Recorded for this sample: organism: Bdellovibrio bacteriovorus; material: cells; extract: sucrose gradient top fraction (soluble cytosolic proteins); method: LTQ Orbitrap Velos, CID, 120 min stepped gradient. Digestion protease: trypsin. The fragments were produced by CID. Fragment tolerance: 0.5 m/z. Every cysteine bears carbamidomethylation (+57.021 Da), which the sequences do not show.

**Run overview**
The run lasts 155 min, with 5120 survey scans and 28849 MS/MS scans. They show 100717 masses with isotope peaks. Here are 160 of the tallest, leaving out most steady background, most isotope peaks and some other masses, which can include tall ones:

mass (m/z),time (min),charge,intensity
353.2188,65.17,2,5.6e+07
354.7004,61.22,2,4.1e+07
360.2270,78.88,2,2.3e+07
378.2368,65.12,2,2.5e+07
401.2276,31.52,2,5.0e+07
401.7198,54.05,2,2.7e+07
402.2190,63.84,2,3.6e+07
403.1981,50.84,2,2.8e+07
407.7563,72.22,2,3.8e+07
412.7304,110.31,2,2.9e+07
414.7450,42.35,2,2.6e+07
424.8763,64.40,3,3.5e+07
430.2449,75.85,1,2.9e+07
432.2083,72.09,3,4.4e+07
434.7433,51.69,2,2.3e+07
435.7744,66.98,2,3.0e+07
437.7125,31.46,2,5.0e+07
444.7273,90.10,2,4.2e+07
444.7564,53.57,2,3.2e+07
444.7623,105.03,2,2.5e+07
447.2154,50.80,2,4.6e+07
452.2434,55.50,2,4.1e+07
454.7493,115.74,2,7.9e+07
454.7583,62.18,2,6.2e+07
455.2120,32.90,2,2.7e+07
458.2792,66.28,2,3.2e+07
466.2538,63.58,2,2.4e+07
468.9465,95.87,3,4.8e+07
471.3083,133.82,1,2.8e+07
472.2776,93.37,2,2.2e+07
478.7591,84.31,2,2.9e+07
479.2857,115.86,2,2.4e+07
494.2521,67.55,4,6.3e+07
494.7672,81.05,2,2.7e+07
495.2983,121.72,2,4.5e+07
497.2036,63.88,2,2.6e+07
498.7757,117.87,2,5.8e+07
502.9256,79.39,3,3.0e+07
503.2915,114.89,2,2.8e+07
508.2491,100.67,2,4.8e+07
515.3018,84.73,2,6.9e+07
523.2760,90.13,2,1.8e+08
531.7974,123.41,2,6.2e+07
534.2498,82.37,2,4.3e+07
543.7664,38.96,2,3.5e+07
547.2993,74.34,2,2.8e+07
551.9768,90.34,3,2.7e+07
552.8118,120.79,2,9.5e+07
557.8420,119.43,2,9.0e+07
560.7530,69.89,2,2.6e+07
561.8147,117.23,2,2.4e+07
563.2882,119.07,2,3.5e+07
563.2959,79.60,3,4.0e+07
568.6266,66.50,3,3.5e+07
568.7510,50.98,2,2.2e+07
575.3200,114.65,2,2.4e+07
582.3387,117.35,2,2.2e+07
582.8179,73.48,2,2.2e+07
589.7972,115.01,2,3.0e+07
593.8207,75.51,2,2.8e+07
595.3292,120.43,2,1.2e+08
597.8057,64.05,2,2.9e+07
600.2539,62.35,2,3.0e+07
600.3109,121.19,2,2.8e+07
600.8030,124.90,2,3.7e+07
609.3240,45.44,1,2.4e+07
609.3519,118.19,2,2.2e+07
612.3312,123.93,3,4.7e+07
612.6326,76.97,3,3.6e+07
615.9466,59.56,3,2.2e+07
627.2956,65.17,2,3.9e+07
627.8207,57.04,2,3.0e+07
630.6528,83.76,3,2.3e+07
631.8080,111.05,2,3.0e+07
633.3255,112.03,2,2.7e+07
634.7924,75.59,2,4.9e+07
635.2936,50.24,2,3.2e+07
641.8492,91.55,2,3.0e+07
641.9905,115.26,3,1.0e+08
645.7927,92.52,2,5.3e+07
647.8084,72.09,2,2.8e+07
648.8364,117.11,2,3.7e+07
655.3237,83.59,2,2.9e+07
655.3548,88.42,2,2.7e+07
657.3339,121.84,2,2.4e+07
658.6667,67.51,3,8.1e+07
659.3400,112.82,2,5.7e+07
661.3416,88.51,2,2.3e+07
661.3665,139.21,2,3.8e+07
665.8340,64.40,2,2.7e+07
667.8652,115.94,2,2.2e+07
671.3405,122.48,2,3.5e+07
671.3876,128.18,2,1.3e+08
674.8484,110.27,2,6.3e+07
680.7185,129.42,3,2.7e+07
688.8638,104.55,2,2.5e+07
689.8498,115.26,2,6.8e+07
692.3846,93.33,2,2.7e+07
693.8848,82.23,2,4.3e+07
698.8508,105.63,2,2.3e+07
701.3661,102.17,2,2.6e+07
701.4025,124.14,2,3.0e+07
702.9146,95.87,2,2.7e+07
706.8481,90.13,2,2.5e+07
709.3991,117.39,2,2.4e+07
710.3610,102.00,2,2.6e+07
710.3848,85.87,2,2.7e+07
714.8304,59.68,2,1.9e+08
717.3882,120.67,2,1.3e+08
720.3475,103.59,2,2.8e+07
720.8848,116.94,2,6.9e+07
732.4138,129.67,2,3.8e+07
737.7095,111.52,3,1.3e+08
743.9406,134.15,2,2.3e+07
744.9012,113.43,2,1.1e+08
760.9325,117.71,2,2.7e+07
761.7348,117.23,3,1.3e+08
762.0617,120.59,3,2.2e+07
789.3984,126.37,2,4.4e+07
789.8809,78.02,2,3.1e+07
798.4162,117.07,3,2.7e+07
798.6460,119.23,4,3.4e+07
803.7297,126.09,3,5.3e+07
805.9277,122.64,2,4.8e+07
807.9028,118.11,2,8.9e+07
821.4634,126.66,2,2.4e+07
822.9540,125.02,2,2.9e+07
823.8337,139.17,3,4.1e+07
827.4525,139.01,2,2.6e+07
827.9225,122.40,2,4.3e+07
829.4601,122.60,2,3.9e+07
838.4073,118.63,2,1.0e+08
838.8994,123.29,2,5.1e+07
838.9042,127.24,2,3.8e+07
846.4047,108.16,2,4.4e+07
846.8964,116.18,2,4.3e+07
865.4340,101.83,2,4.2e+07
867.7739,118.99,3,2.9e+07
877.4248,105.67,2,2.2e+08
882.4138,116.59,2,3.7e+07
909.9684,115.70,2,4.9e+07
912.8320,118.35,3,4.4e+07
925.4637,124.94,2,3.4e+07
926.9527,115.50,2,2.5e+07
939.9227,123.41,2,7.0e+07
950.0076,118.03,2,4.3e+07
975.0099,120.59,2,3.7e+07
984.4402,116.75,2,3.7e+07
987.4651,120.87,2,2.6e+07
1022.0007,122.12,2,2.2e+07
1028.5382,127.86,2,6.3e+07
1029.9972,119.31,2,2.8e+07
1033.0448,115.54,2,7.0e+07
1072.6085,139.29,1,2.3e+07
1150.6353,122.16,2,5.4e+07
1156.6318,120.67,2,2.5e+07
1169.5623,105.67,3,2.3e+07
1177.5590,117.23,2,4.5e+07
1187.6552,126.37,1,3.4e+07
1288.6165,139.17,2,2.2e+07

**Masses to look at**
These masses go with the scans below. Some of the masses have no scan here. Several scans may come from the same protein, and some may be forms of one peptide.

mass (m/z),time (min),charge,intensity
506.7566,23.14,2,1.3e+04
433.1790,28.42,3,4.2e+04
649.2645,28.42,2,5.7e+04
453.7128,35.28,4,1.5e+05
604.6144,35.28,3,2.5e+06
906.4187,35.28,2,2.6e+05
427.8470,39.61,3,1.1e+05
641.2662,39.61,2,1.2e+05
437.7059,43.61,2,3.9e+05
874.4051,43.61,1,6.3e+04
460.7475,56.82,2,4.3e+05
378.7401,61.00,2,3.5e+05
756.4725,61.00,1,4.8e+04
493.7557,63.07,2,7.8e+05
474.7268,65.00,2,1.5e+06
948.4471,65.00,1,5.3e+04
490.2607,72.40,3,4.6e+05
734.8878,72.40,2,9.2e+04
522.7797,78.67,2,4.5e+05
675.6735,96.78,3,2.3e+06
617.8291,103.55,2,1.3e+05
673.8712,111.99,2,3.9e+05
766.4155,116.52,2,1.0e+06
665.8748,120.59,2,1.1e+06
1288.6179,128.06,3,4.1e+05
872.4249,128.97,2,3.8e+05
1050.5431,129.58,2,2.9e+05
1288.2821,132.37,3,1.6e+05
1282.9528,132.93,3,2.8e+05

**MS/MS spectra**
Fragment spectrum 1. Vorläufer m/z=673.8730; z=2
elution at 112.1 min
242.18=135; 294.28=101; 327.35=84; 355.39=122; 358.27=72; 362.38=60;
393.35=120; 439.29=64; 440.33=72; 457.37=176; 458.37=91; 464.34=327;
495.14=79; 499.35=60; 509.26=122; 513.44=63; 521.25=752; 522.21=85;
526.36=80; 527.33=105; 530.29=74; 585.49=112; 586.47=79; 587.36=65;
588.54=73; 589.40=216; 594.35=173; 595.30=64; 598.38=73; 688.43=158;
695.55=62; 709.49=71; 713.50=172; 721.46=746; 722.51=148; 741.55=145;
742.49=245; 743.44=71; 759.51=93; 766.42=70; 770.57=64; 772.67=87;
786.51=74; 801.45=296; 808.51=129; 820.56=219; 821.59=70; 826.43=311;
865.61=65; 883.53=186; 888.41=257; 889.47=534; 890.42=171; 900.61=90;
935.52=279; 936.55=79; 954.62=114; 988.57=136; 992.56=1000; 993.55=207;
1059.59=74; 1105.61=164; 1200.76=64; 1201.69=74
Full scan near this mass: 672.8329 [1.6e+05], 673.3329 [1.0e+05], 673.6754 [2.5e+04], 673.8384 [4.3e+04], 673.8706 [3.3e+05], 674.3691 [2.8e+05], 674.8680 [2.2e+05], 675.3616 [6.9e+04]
Peak labels: 992.56: y10, 521.25: y5, 721.46: y7, 464.34: y4, 826.43: b9, 935.52: y9, 820.56: y8, 993.55: y10 M+1, 883.53: b10, 713.50: b8, 1105.61: y11, 722.51: y7 M+1, 242.18: b3, 808.51: b9-H2O, 509.26: b6-H2O, 355.39: b4, 393.35: y3, 954.62: b11, 527.33: b6, 294.28: y2, 522.21: y5 M+1, 327.35: a4, 1201.69: y12-NH3, 598.38: a7, 821.59: y8 M+1, 865.61: b10-H2O, 695.55: b8-H2O, 499.35: a6
Candidate: GALLGDVSLGAVM(ox)K (very strong, 99%)
Protein: Acetyl-CoA acyltransferase (Bd2070, Q6MLE2)

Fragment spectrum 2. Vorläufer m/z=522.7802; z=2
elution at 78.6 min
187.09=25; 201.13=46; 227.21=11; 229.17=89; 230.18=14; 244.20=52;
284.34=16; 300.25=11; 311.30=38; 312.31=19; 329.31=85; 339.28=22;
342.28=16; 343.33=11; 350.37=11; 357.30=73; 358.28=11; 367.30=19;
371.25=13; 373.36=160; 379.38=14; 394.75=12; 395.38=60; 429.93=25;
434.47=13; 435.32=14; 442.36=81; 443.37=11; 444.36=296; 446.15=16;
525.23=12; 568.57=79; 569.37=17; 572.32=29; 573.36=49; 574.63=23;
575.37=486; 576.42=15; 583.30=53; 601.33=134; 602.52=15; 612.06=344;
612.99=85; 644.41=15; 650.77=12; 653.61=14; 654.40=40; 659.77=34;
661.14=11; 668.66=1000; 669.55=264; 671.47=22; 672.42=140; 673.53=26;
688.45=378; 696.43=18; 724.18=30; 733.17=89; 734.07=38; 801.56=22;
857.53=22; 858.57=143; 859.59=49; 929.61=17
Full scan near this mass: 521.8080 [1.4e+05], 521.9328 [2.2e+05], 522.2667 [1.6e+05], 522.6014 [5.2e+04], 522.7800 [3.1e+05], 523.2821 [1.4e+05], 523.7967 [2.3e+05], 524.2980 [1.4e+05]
Peak labels: 575.37: y5, 688.45: y6, 444.36: y4, 373.36: y3, 858.57: y8, 672.42: b7, 601.33: b6, 329.31: a4, 442.36: a5, 357.30: b4, 583.30: b6-H2O, 244.20: b3, 573.36: a6, 859.59: y8 M+1, 654.40: b7-H2O, 673.53: b7 M+1, 187.09: b2, 429.93: y8(2+), 339.28: b4-H2O, 801.56: y7, 671.47: y6-NH3, 576.42: y5 M+1, 602.52: b6 M+1, 358.28: b4 M+1
Candidate: GEGLLMAPTR (very strong, 99%)
Protein: Acetyl-CoA acyltransferase (Bd2070, Q6MLE2)

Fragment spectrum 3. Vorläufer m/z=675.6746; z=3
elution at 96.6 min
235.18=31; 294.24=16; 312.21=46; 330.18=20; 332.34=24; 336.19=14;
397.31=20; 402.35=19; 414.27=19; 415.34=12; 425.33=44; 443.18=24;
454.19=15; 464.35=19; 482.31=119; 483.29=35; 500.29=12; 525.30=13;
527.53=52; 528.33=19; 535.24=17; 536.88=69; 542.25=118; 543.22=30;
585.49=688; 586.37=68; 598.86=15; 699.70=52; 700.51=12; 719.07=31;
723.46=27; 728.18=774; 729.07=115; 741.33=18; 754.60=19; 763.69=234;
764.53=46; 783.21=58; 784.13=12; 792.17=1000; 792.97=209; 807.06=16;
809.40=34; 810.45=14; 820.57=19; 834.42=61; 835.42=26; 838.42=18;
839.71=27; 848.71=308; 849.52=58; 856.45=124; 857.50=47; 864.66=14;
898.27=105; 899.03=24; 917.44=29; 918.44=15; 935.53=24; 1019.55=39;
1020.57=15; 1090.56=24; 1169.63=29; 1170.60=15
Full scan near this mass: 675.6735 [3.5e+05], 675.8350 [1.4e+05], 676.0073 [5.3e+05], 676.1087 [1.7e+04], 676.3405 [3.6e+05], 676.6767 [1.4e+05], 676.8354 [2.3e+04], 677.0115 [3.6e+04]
Peak labels: 792.17: y15(2+), 728.18: y13(2+), 585.49: y10(2+), 848.71: y16(2+), 763.69: y14(2+), 856.45: b9, 482.31: b5-H2O, 898.27: y17(2+), 834.42: y7, 857.50: b9 M+1, 312.21: b3-H2O, 425.33: b4-H2O, 483.29: b5-H2O M+1, 1169.63: y10, 723.46: b8-H2O, 835.42: y7 M+1, 1090.56: b11, 443.18: b4, 1170.60: y10 M+1
Candidate: ETVLGAGLDPHTPGYDVQR (very strong, 99%)
Protein: Acetyl-CoA acyltransferase (Bd2070, Q6MLE2)

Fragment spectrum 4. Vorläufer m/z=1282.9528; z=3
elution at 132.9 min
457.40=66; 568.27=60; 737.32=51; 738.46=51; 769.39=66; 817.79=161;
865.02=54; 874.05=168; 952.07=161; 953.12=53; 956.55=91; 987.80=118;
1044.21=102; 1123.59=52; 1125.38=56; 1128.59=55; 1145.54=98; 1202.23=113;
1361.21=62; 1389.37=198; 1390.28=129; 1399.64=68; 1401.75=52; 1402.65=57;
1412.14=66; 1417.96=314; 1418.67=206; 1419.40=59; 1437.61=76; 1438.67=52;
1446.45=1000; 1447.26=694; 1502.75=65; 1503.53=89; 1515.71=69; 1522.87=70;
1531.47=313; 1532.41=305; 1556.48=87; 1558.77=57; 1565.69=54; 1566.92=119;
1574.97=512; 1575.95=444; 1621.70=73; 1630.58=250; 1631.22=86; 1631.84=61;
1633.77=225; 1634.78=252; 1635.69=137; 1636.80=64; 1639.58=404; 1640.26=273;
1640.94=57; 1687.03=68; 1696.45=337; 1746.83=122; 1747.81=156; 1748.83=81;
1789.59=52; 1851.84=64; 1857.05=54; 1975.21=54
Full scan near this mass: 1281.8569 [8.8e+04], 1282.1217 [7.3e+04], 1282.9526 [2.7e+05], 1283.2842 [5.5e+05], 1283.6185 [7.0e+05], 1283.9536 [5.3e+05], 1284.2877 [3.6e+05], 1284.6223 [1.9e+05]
Peak labels: 1446.45: y27(2+), 1574.97: y30(2+), 1639.58: y31(2+), 1417.96: y26(2+), 1531.47: y29(2+), 1634.78: y13 M+1, 1630.58: y31-H2O(2+) or y31-NH3(2+), 1633.77: y13, 1389.37: y25(2+), 874.05: y14(2+) or y23(3+), 817.79: y13(2+), 952.07: y16(2+), 1747.81: y14 M+1, 1746.83: y14, 987.80: y17(2+), 1202.23: y21(2+), 1044.21: y18(2+), 1145.54: y20(2+), 956.55: b10, 1399.64: y11, 1502.75: y28(2+), 1558.77: b17, 1565.69: y30-H2O(2+), 1123.59: y9, 737.32: y6
Candidate: IASGQIESGIGGGTDTNSDIAGVLPHEFSWIMMEAQK (very strong, 99%)
Protein: Acetyl-CoA acyltransferase (Bd2070, Q6MLE2)

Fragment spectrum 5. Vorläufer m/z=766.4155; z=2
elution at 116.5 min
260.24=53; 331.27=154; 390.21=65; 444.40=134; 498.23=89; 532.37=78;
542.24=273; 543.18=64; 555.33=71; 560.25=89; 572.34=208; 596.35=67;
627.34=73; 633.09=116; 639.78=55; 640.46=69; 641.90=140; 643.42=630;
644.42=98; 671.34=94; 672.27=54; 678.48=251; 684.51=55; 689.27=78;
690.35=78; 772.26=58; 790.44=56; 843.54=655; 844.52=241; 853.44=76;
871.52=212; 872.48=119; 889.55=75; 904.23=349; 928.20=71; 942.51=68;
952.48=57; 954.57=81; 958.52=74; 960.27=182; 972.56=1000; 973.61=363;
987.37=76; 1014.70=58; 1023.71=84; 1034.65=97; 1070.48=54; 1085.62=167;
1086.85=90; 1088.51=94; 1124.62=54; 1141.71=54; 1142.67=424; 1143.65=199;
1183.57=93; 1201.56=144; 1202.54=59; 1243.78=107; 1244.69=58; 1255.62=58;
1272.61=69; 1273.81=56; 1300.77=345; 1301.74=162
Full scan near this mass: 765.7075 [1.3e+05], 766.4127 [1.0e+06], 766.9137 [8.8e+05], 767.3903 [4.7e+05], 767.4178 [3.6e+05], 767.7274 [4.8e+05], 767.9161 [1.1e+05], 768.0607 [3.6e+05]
Peak labels: 972.56: y9, 843.54: y8, 643.42: y6, 1142.67: y11, 973.61: y9 M+1, 1300.77: y13, 542.24: b6-H2O, 844.52: y8 M+1, 572.34: y5, 1143.65: y11 M+1, 1085.62: y10, 1301.74: y13 M+1, 331.27: y3, 1201.56: b12, 641.90: y13-H2O(2+), 444.40: y4, 1243.78: y12, 644.42: y6 M+1, 1088.51: b11, 671.34: b7-H2O, 1183.57: b12-H2O, 560.25: b6, 954.57: y9-H2O, 532.37: a6, 689.27: b7, 889.55: b9, 555.33: y5-NH3, 1272.61: b13, 942.51: b10-H2O, 390.21: b4, 543.18: b6-H2O M+1, 1202.54: b12 M+1, 772.26: b8-H2O, 1255.62: b13-NH3, 790.44: b8, 1273.81: b13 M+1, 1070.48: b11-H2O, 1124.62: y11-H2O, 260.24: y2
Candidate: ACGTGLETVAQIALK (very strong, 99%)
Protein: Acetyl-CoA acyltransferase (Bd2070, Q6MLE2)

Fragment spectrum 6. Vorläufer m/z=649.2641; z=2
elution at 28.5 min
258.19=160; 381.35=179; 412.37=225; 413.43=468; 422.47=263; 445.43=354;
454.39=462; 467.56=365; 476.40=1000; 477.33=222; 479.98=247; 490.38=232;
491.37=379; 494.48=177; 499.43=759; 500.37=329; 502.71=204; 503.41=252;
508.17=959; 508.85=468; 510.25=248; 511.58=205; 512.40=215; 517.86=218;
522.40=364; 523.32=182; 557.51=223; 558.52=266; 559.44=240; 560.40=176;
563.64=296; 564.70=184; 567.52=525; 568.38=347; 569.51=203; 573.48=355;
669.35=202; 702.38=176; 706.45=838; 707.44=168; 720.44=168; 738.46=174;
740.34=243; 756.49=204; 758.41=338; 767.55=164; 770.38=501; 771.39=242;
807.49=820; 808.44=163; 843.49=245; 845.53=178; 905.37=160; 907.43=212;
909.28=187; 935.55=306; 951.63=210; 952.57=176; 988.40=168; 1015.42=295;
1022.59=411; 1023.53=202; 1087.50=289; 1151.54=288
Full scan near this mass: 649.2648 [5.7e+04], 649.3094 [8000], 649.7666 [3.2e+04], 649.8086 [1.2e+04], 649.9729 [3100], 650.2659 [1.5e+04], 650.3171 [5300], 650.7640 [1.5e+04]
Peak labels: 770.38: y6, 454.39: y7(2+), 1022.59: y8, 522.40: y4-H2O, 758.41: b7, 1151.54: b10, 510.25: b5-H2O, 740.34: b7-H2O, 771.39: y6 M+1, 907.43: y7, 669.35: y5, 1023.53: y8 M+1, 258.19: b3-H2O, 905.37: b8
Candidate: SMGDHTEM(ox)M(ox)VK (very strong, 98%)
Protein: Acetyl-CoA acyltransferase (Bd2070, Q6MLE2)

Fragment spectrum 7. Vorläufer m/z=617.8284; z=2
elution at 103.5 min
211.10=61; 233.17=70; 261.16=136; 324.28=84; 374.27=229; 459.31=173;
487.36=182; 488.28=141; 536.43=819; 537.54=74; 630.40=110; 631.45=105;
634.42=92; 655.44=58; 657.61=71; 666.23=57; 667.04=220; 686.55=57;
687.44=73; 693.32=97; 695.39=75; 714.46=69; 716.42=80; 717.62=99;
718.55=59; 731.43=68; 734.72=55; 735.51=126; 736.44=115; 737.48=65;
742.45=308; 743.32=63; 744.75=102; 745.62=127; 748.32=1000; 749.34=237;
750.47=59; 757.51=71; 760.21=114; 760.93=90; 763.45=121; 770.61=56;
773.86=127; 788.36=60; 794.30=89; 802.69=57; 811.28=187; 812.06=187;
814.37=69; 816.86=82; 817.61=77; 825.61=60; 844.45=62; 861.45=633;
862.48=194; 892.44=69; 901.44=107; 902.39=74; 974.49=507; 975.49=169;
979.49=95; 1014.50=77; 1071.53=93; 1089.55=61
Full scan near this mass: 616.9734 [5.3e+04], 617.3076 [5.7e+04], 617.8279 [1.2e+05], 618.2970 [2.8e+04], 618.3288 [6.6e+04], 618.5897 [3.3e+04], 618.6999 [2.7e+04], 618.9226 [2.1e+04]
Peak labels: 748.32: y6, 536.43: y9(2+), 861.45: y7, 974.49: y8, 749.34: y6 M+1, 374.27: y3 or b3, 862.48: y7 M+1, 487.36: b4, 459.31: a4, 975.49: y8 M+1, 488.28: y4, 261.16: y2 or b2, 1071.53: y9 or b9-NH3, 233.17: a2, 731.43: y6-NH3
Candidate: YPLIMENLNK (very strong, 99%)
Protein: Uncharacterized protein (Bd3433, Q6MHV2)

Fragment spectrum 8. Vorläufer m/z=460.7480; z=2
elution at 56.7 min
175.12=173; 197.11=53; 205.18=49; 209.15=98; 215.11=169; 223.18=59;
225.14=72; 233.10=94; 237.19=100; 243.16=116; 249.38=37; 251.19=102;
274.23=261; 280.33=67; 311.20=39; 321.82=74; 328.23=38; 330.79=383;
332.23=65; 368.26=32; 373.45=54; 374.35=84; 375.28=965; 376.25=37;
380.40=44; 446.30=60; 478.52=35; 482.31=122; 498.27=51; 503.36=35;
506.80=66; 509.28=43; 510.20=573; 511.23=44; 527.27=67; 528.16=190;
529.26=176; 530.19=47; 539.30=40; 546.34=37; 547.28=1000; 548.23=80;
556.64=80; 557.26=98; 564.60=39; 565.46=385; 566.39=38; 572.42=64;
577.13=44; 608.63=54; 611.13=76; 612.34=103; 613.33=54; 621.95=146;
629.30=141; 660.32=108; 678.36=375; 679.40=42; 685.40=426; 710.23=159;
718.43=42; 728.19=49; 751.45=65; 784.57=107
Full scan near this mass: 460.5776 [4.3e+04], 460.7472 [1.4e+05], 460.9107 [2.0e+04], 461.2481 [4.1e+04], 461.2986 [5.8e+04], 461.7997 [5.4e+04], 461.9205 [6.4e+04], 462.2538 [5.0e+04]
Peak labels: 547.28: y5, 375.28: y3, 330.79: y6-H2O(2+), 678.36: y6, 274.23: y2, 175.12: y1, 215.11: a2, 629.30: b6-H2O, 243.16: b2, 660.32: y6-H2O, 548.23: y5 M+1, 225.14: b2-H2O, 446.30: y4, 679.40: y6 M+1, 718.43: a7, 376.25: y3 M+1, 546.34: b5
Candidate: ELMTATVR (very strong, 99%)
Protein: Acetyl-CoA acyltransferase (Bd2070, Q6MLE2)

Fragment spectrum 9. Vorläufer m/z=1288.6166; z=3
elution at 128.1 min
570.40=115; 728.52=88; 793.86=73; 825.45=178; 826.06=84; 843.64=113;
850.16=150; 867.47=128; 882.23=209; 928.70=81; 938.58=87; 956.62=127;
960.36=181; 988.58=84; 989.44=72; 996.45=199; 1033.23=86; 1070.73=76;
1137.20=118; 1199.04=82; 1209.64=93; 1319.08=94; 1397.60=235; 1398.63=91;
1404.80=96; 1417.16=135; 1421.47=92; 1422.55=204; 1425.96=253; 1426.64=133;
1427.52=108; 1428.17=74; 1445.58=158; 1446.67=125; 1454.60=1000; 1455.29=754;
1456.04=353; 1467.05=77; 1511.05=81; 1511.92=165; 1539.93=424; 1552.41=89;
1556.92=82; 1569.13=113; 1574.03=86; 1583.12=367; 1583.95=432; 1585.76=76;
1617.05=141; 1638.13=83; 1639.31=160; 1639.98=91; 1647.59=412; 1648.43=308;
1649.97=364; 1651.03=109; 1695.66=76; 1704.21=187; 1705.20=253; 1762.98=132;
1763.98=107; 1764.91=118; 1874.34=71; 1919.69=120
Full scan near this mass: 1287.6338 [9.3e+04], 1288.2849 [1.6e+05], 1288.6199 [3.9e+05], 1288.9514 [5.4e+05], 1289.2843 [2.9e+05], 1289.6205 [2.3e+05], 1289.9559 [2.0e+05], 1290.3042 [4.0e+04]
Peak labels: 1454.60: y27(2+), 1539.93: y29(2+), 1647.59: y31(2+), 1583.12: y30(2+), 1425.96: y26(2+), 996.45: b11-NH3 or y17(2+), 1704.21: y32(2+), 960.36: y16(2+), 825.45: b9-H2O, 1417.16: y26-H2O(2+), 867.47: y7, 956.62: b10, 1919.69: y16, 570.40: b6, 1319.08: y23(2+), 938.58: b10-H2O, 826.06: y13(2+), 1511.05: y28(2+), 1070.73: b12
Candidate: IASGQIESGIGGGTDTNSDIAGVLPHEFSWIM(ox)MEAQ(deam)K (weak, 40%); else IASGQIESGIGGGTDTNSDIAGVLPHEFSWIMM(ox)EAQ(deam)K (very weak, 30%); else IASGQIESGIGGGTDTN(deam)SDIAGVLPHEFSWIM(ox)MEAQK (very weak, 10%)
Too few site-determining ions to place the modification firmly.
Protein: Acetyl-CoA acyltransferase (Bd2070, Q6MLE2), if the peptide is right

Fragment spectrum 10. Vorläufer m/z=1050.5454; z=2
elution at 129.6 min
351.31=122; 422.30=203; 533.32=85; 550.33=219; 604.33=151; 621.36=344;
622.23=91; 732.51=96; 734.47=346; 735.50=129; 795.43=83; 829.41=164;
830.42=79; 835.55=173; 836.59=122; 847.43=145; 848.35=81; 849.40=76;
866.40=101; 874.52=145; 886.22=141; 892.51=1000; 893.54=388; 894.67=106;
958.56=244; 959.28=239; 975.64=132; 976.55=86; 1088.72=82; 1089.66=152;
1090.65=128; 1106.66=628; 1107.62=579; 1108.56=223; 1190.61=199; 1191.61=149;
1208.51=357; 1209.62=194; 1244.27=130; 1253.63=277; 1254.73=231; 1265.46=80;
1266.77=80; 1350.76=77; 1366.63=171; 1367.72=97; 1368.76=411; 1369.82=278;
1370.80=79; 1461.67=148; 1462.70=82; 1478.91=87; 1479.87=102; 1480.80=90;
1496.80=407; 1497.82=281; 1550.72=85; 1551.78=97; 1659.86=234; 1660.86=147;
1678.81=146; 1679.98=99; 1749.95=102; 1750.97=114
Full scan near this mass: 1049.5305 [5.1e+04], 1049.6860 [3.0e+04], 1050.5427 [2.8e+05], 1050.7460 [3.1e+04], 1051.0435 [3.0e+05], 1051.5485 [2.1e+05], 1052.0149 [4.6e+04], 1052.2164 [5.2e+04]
Peak labels: 892.51: y9, 1106.66: y11, 1368.76: y13, 1496.80: y14, 893.54: y9 M+1, 1208.51: b10, 734.47: y7, 621.36: y6, 1497.82: y14 M+1, 1369.82: y13 M+1, 1253.63: y12, 958.56: y17(2+), 1659.86: y15, 1254.73: y12 M+1, 550.33: y5, 422.30: y4, 1190.61: b10-H2O, 1209.62: b10 M+1, 835.55: y8, 1366.63: b12, 829.41: b7-H2O, 1089.66: y11-NH3 or b9-H2O, 604.33: b5, 1461.67: b13-H2O, 1678.81: b15, 874.52: y9-H2O, 847.43: b7, 735.50: y7 M+1, 351.31: y3, 1750.97: b16 M+1, 1749.95: b16, 1479.87: b13, 1679.98: b15 M+1, 1551.78: b14 M+1, 1367.72: b12 M+1, 732.51: b6, 622.23: y6 M+1, 1480.80: b13 M+1, 533.32: y5-NH3, 1550.72: b14, 848.35: b7 M+1, 1350.76: y13-H2O
Candidate: AIQQYQDFLTGTLAQAGFK (very strong, 99%)
Protein: Uncharacterized protein (Bd3433, Q6MHV2)

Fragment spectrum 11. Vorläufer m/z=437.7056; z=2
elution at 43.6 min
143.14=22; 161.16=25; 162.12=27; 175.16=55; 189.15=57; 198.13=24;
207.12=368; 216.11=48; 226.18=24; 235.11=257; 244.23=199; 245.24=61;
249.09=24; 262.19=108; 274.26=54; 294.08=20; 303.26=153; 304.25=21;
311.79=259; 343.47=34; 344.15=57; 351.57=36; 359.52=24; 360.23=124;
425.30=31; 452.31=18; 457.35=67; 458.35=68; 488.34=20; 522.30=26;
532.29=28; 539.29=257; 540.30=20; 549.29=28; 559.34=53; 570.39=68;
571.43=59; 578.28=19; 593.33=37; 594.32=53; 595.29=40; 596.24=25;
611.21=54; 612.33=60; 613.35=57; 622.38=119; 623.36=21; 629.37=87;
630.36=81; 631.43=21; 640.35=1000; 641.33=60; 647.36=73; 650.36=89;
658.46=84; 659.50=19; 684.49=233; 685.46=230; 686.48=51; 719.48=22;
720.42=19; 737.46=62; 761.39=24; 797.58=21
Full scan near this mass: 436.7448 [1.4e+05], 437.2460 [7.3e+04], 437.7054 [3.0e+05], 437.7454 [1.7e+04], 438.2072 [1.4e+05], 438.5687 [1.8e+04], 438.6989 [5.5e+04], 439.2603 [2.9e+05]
Peak labels: 640.35: y5, 207.12: a2, 311.79: y5-H2O(2+), 235.11: b2, 539.29: y4, 244.23: y2-H2O, 622.38: y5-H2O, 262.19: y2, 641.33: y5 M+1, 175.16: y1, 425.30: y3, 522.30: y4-NH3, 540.30: y4 M+1
Candidate: SFTNYSR (very strong, 98%)
Protein: Acetyl-CoA acyltransferase (Bd2070, Q6MLE2)

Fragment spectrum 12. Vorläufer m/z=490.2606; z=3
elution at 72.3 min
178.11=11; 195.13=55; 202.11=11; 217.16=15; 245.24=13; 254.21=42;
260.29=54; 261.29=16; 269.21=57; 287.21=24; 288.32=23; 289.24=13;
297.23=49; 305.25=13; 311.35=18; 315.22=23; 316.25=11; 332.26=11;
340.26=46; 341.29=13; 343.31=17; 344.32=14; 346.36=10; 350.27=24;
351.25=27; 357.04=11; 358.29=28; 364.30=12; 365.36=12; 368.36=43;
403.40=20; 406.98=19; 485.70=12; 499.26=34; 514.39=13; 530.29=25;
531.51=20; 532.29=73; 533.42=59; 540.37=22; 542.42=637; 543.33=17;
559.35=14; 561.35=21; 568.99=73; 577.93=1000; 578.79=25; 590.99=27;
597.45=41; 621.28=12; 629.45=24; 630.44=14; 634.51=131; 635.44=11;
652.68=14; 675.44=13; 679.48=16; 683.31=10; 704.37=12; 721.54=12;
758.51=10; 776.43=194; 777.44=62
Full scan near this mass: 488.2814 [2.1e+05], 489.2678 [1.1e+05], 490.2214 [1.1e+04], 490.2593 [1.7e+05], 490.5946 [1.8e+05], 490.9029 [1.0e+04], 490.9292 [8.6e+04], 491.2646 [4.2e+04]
Peak labels: 577.93: y12(2+), 542.42: y11(2+), 776.43: y8, 634.51: y13(2+), 532.29: y6, 777.44: y8 M+1, 297.23: b4-H2O, 499.26: b6, 590.99: b13(2+), 315.22: b4, 540.37: b12(2+)
Candidate: GGSLALGHPFAATGGR (very strong, 99%)
Protein: Acetyl-CoA acyltransferase (Bd2070, Q6MLE2)

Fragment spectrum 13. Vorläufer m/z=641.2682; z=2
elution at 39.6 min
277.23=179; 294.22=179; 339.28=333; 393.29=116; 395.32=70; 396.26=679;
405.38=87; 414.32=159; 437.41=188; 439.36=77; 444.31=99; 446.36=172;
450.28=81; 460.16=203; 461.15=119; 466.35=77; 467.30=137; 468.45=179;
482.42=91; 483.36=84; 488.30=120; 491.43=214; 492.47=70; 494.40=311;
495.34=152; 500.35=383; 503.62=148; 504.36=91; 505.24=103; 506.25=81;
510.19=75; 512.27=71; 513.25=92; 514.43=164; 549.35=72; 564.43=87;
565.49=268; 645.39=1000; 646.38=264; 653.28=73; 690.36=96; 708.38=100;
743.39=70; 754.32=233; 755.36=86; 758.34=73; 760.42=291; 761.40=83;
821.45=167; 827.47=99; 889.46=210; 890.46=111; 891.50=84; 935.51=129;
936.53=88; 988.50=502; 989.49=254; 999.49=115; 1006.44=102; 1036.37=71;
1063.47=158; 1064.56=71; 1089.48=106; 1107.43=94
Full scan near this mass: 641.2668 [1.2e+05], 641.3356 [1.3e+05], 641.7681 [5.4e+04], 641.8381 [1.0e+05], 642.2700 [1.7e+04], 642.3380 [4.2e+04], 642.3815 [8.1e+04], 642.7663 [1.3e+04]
Relative to scan 6, the neutral mass is about 15.99 Da lighter. Recurring here: that scan's b7. Shifted by that mass, divided by the ion's charge: that scan's b8 to 889.46, y5 to 653.28, y6 to 754.32, y7(2+) to 446.36, y8 to 1006.44.
Peak labels: 754.32: y6, 889.46: b8, 446.36: y7(2+), 1063.47: y9, 393.29: y3, 890.46: b8 M+1, 1006.44: y8, 755.36: y6 M+1, 510.19: b5-H2O, 653.28: y5, 758.34: b7, 1036.37: b9, 1064.56: y9 M+1
Candidate: SMGDHTEMM(ox)VK (strong, 90%); else SMGDHTEM(ox)MVK (very weak, 5%)
Too few site-determining ions to place the modification firmly.
Protein: Acetyl-CoA acyltransferase (Bd2070, Q6MLE2)

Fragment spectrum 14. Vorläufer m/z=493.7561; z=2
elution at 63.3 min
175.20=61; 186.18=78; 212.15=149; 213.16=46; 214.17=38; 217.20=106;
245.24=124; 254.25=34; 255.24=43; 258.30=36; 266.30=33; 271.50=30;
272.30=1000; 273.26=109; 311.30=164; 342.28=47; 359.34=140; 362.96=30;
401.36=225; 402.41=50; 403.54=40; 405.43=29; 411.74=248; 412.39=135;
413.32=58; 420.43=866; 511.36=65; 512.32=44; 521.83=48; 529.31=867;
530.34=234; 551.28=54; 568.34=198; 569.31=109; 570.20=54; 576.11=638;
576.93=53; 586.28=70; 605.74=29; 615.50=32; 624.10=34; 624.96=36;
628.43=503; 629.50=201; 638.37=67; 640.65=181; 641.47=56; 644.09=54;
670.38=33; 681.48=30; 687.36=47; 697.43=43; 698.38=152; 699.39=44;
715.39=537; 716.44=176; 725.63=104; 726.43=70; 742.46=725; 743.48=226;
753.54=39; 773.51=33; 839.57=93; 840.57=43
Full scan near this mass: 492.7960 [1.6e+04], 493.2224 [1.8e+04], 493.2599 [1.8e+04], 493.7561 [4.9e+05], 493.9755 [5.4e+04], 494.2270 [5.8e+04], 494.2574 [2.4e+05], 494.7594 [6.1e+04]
Peak labels: 272.30: y2, 529.31: y4, 420.43: y7(2+), 742.46: y6, 715.39: b6, 628.43: y5, 530.34: y4 M+1, 743.48: y6 M+1, 401.36: y3, 629.50: y5 M+1, 568.34: b5-H2O, 716.44: b6 M+1, 698.38: b6-NH3, 359.34: b3, 245.24: b2, 217.20: a2, 839.57: y7, 511.36: y4-H2O, 175.20: y1, 402.41: y3 M+1, 342.28: b3-NH3, 699.39: b6-NH3 M+1, 697.43: b6-H2O, 255.24: y2-NH3, 840.57: y7 M+1, 254.25: y2-H2O
Candidate: FPNVQEPR (very strong, 99%)
Protein: Acetyl-CoA acyltransferase (Bd2070, Q6MLE2)

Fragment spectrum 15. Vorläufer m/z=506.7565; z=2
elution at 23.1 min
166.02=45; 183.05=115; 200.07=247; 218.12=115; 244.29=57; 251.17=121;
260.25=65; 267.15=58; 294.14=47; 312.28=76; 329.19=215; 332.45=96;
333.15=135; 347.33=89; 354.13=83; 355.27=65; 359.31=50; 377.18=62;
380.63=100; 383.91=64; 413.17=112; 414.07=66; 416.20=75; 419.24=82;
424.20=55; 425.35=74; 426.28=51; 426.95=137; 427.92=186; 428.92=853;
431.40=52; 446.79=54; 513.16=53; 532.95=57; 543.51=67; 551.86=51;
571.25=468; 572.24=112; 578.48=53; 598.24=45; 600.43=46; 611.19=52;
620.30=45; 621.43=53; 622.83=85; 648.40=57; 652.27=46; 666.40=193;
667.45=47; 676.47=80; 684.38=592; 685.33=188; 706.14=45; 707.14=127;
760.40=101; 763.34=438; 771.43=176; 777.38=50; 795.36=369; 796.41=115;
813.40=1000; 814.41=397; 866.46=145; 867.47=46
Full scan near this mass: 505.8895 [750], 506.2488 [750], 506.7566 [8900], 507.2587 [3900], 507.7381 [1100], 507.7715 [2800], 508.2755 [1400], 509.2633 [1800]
Peak labels: 813.40: y7, 684.38: y6, 571.25: y5, 814.41: y7 M+1, 795.36: b7, 200.07: b2, 329.19: b3 or y3-H2O, 666.40: b6 or y6-H2O, 685.33: y6 M+1, 866.46: b8, 183.05: b2-NH3, 218.12: y2, 572.24: y5 M+1, 347.33: y3, 648.40: b6-H2O, 424.20: b4-H2O, 777.38: b7-H2O, 867.47: b8 M+1
Candidate: AQELSHEAK (very strong, 99%)
Protein: Signal recognition particle receptor FtsY (ftsY, Q6MNR5)

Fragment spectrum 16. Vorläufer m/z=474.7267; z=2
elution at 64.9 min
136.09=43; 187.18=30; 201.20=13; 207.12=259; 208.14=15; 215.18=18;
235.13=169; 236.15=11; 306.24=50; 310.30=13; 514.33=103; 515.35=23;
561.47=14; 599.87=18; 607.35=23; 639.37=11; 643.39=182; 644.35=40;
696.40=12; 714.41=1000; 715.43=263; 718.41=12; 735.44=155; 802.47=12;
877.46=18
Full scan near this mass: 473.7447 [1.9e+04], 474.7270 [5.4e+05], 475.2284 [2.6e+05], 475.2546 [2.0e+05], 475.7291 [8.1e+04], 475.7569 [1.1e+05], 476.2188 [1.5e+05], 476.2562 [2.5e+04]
Peak labels: 714.41: y6, 715.43: y6 M+1, 207.12: a2, 643.39: y5, 235.13: b2, 514.33: y4, 306.24: b3, 136.09: Imm-Y, 644.35: y5 M+1, 515.35: y4 M+1, 310.30: y2, 696.40: y6-H2O, 802.47: b7, 639.37: b6
Candidate: AYAEGFYK (very strong, 99%)
Protein: Acetyl-CoA acyltransferase (Bd2070, Q6MLE2)

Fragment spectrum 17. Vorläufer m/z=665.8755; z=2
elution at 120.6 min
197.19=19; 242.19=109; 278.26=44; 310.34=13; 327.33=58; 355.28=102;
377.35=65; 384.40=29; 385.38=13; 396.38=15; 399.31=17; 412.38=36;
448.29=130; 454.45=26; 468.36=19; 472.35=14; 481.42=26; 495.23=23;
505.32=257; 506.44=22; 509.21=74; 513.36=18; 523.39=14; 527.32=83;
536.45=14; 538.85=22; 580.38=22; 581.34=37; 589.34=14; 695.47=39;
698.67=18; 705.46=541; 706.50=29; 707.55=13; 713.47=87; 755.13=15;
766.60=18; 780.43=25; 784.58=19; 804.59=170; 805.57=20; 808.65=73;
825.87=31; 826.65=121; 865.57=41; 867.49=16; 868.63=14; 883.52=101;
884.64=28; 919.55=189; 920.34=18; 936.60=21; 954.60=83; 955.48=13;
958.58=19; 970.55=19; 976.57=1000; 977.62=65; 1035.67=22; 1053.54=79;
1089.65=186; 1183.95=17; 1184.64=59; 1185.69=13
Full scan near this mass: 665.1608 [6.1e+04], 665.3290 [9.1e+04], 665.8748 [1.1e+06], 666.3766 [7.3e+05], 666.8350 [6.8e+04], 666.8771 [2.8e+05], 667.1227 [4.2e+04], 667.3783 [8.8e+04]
Against scan 1, the neutral mass is about 16.00 Da lighter. Shared peaks include that scan's b3, b4, b6, b8, b9, b10 and b11. Shifted by that mass: that scan's y2 to 278.26, y3 to 377.35, y4 to 448.29, y5 to 505.32, y7 to 705.46.
Peak labels: 976.57: y10, 705.46: y7, 505.32: y5, 919.55: y9, 1089.65: y11, 804.59: y8, 448.29: y4, 826.65: b9, 242.19: b3, 355.28: b4, 883.52: b10, 713.47: b8, 954.60: b11, 527.32: b6, 1053.54: b12, 509.21: b6-H2O, 808.65: b9-H2O, 977.62: y10 M+1, 377.35: y3, 1184.64: b13, 327.33: a4, 278.26: y2, 865.57: b10-H2O, 695.47: b8-H2O, 412.38: b5, 384.40: a5, 706.50: y7 M+1, 884.64: b10 M+1, 506.44: y5 M+1, 1035.67: b12-H2O, 936.60: b11-H2O, 805.57: y8 M+1, 955.48: b11 M+1
Candidate: GALLGDVSLGAVMK (very strong, 99%)
Protein: Acetyl-CoA acyltransferase (Bd2070, Q6MLE2)

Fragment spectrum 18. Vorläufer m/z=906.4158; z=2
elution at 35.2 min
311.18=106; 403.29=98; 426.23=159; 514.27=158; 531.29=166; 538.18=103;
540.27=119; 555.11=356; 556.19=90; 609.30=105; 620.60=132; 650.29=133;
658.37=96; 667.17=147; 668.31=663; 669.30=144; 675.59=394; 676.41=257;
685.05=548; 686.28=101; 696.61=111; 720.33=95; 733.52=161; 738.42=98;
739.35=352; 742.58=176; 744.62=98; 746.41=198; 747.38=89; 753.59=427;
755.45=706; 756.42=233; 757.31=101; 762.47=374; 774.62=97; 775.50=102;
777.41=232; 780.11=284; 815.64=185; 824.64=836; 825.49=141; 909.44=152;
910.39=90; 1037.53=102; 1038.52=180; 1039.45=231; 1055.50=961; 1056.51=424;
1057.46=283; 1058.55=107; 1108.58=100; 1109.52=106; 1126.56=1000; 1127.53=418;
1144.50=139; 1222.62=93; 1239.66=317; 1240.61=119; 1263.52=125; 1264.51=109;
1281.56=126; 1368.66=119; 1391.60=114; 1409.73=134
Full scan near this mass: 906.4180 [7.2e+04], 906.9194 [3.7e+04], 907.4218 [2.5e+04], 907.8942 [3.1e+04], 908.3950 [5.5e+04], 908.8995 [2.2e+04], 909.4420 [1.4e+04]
Peak labels: 1126.56: y10, 1055.50: y9, 755.45: y7, 668.31: y6, 685.05: y12(2+), 1056.51: y9 M+1, 1127.53: y10 M+1, 762.47: b13(2+), 739.35: b7-H2O, 1239.66: y11, 756.42: y7 M+1, 1039.45: b9-H2O, 1038.52: y9-NH3, 742.58: y13(2+), 531.29: y5, 426.23: b4-H2O, 514.27: y5-NH3, 1144.50: b10, 1409.73: b12, 650.29: y6-H2O, 620.60: y11(2+), 1281.56: b11, 1263.52: b11-H2O, 1240.61: y11 M+1, 1368.66: y12, 1391.60: b12-H2O, 1109.52: y10-NH3, 311.18: b3-H2O, 1037.53: y9-H2O, 686.28: b6, 757.31: b7, 1108.58: y10-H2O, 403.29: y4, 658.37: a6, 1222.62: y11-NH3
Candidate: EAQDELAYHSHQNAAK (very strong, 99%)
Protein: Acetyl-CoA acyltransferase (Bd2070, Q6MLE2)

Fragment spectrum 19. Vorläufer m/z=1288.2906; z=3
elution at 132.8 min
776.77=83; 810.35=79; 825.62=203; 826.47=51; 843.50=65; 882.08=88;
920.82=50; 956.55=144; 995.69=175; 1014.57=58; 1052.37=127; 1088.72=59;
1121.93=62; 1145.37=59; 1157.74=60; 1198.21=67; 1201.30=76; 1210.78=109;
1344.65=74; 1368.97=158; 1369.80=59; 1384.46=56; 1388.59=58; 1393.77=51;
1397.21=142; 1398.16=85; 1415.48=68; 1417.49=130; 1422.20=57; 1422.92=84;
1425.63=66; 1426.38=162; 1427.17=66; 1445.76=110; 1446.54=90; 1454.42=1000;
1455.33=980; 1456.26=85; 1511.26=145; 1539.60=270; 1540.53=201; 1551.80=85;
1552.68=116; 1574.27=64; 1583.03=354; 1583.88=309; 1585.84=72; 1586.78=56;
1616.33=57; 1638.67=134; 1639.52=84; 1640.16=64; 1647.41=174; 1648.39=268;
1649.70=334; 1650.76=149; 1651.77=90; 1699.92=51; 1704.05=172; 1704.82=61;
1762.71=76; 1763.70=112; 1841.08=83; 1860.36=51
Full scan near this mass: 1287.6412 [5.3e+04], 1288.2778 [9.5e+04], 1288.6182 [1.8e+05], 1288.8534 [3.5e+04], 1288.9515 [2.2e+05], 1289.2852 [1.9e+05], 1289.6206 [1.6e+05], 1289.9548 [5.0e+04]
Peak labels: 1454.42: y27(2+), 1583.03: y30(2+), 1649.70: y13, 1539.60: y29(2+), 995.69: y17(2+) or b11-H2O, 1647.41: y31(2+), 1704.05: y32(2+), 1368.97: y24(2+), 1650.76: y13 M+1, 956.55: b10, 1397.21: y25(2+) or b29-H2O(2+), 1052.37: y8, 1552.68: y12, 882.08: y14(2+), 776.77: y12(2+), 1762.71: y14, 1415.48: y11, 1425.63: y26(2+), 843.50: b9
Candidate: IASGQIESGIGGGTDTNSDIAGVLPHEFSWIM(ox)MEAQK (weak, 50%); else IASGQIESGIGGGTDTNSDIAGVLPHEFSWIMM(ox)EAQK (weak, 40%)
Too few site-determining ions to place the modification firmly.
Protein: Acetyl-CoA acyltransferase (Bd2070, Q6MLE2)

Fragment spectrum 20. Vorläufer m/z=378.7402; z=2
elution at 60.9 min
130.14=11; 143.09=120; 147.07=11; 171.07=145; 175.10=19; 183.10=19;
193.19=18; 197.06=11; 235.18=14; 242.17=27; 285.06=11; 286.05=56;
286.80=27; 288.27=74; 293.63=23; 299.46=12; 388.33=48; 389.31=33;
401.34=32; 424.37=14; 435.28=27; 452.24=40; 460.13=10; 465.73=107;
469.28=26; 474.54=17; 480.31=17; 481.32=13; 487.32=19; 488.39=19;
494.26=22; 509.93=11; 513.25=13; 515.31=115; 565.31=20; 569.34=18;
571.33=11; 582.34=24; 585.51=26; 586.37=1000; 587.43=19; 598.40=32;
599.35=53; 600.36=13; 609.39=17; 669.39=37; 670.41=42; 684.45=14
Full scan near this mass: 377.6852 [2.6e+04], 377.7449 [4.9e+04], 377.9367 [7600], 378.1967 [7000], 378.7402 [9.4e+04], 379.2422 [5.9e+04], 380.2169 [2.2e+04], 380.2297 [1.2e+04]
Peak labels: 586.37: y5, 171.07: b2, 143.09: a2, 515.31: y4, 288.27: y2, 452.24: b5-NH3, 401.34: y3, 242.17: b3, 469.28: b5, 582.34: b6, 293.63: y5(2+), 565.31: b6-NH3, 587.43: y5 M+1
Candidate: AVANLLR (very strong, 99%)
Protein: Acetyl-CoA acyltransferase (Bd2070, Q6MLE2)

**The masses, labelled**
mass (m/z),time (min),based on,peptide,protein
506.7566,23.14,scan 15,AQELSHEAK,ftsY
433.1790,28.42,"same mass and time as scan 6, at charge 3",SMGDHTEM(ox)M(ox)VK,Acetyl-CoA acyltransferase (Q6MLE2)
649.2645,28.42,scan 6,SMGDHTEM(ox)M(ox)VK,Acetyl-CoA acyltransferase (Q6MLE2)
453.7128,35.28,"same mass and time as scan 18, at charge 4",EAQDELAYHSHQNAAK,Acetyl-CoA acyltransferase (Q6MLE2)
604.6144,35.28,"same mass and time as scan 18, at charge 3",EAQDELAYHSHQNAAK,Acetyl-CoA acyltransferase (Q6MLE2)
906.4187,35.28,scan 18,EAQDELAYHSHQNAAK,Acetyl-CoA acyltransferase (Q6MLE2)
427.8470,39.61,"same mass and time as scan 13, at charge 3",SMGDHTEMM(ox)VK (site uncertain),Acetyl-CoA acyltransferase (Q6MLE2)
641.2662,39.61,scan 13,SMGDHTEMM(ox)VK (site uncertain),Acetyl-CoA acyltransferase (Q6MLE2)
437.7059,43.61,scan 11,SFTNYSR,Acetyl-CoA acyltransferase (Q6MLE2)
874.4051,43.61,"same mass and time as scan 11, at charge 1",SFTNYSR,Acetyl-CoA acyltransferase (Q6MLE2)
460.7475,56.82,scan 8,ELMTATVR,Acetyl-CoA acyltransferase (Q6MLE2)
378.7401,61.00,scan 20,AVANLLR,Acetyl-CoA acyltransferase (Q6MLE2)
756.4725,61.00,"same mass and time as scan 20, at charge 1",AVANLLR,Acetyl-CoA acyltransferase (Q6MLE2)
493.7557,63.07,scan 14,FPNVQEPR,Acetyl-CoA acyltransferase (Q6MLE2)
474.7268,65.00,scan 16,AYAEGFYK,Acetyl-CoA acyltransferase (Q6MLE2)
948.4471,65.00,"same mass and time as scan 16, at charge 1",AYAEGFYK,Acetyl-CoA acyltransferase (Q6MLE2)
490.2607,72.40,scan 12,GGSLALGHPFAATGGR,Acetyl-CoA acyltransferase (Q6MLE2)
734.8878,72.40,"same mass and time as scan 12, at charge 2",GGSLALGHPFAATGGR,Acetyl-CoA acyltransferase (Q6MLE2)
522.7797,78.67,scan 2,GEGLLMAPTR,Acetyl-CoA acyltransferase (Q6MLE2)
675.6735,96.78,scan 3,ETVLGAGLDPHTPGYDVQR,Acetyl-CoA acyltransferase (Q6MLE2)
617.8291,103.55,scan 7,YPLIMENLNK,Uncharacterized protein (Q6MHV2)
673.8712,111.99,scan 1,GALLGDVSLGAVM(ox)K,Acetyl-CoA acyltransferase (Q6MLE2)
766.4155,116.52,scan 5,ACGTGLETVAQIALK,Acetyl-CoA acyltransferase (Q6MLE2)
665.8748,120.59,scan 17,GALLGDVSLGAVMK,Acetyl-CoA acyltransferase (Q6MLE2)
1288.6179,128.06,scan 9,IASGQIESGIGGGTDTNSDIAGVLPHEFSWIM(ox)MEAQ(deam)K (only a guess),"Acetyl-CoA acyltransferase (Q6MLE2), if the peptide is right"
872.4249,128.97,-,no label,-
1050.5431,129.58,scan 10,AIQQYQDFLTGTLAQAGFK,Uncharacterized protein (Q6MHV2)
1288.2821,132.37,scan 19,IASGQIESGIGGGTDTNSDIAGVLPHEFSWIM(ox)MEAQK (site uncertain),Acetyl-CoA acyltransferase (Q6MLE2)
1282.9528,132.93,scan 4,IASGQIESGIGGGTDTNSDIAGVLPHEFSWIMMEAQK,Acetyl-CoA acyltransferase (Q6MLE2)

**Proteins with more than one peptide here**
- Scans 1, 2, 3, 4, 5, 6, 8, 11, 12, 13, 14, 16, 17, 18, 19 and 20: 13 peptides of Acetyl-CoA acyltransferase (Bd2070, Q6MLE2). These scans cover residues 23-29, 34-41, 51-64, 74-144, 167-174, 178-188, 195-218, 304-320 and 377-392 of its 427 residues. Scan 9 may belong here too.
- Scans 7 and 10: 2 peptides of Uncharacterized protein (Bd3433, Q6MHV2). These scans cover residues 39-57 and 231-240 of its 242 residues.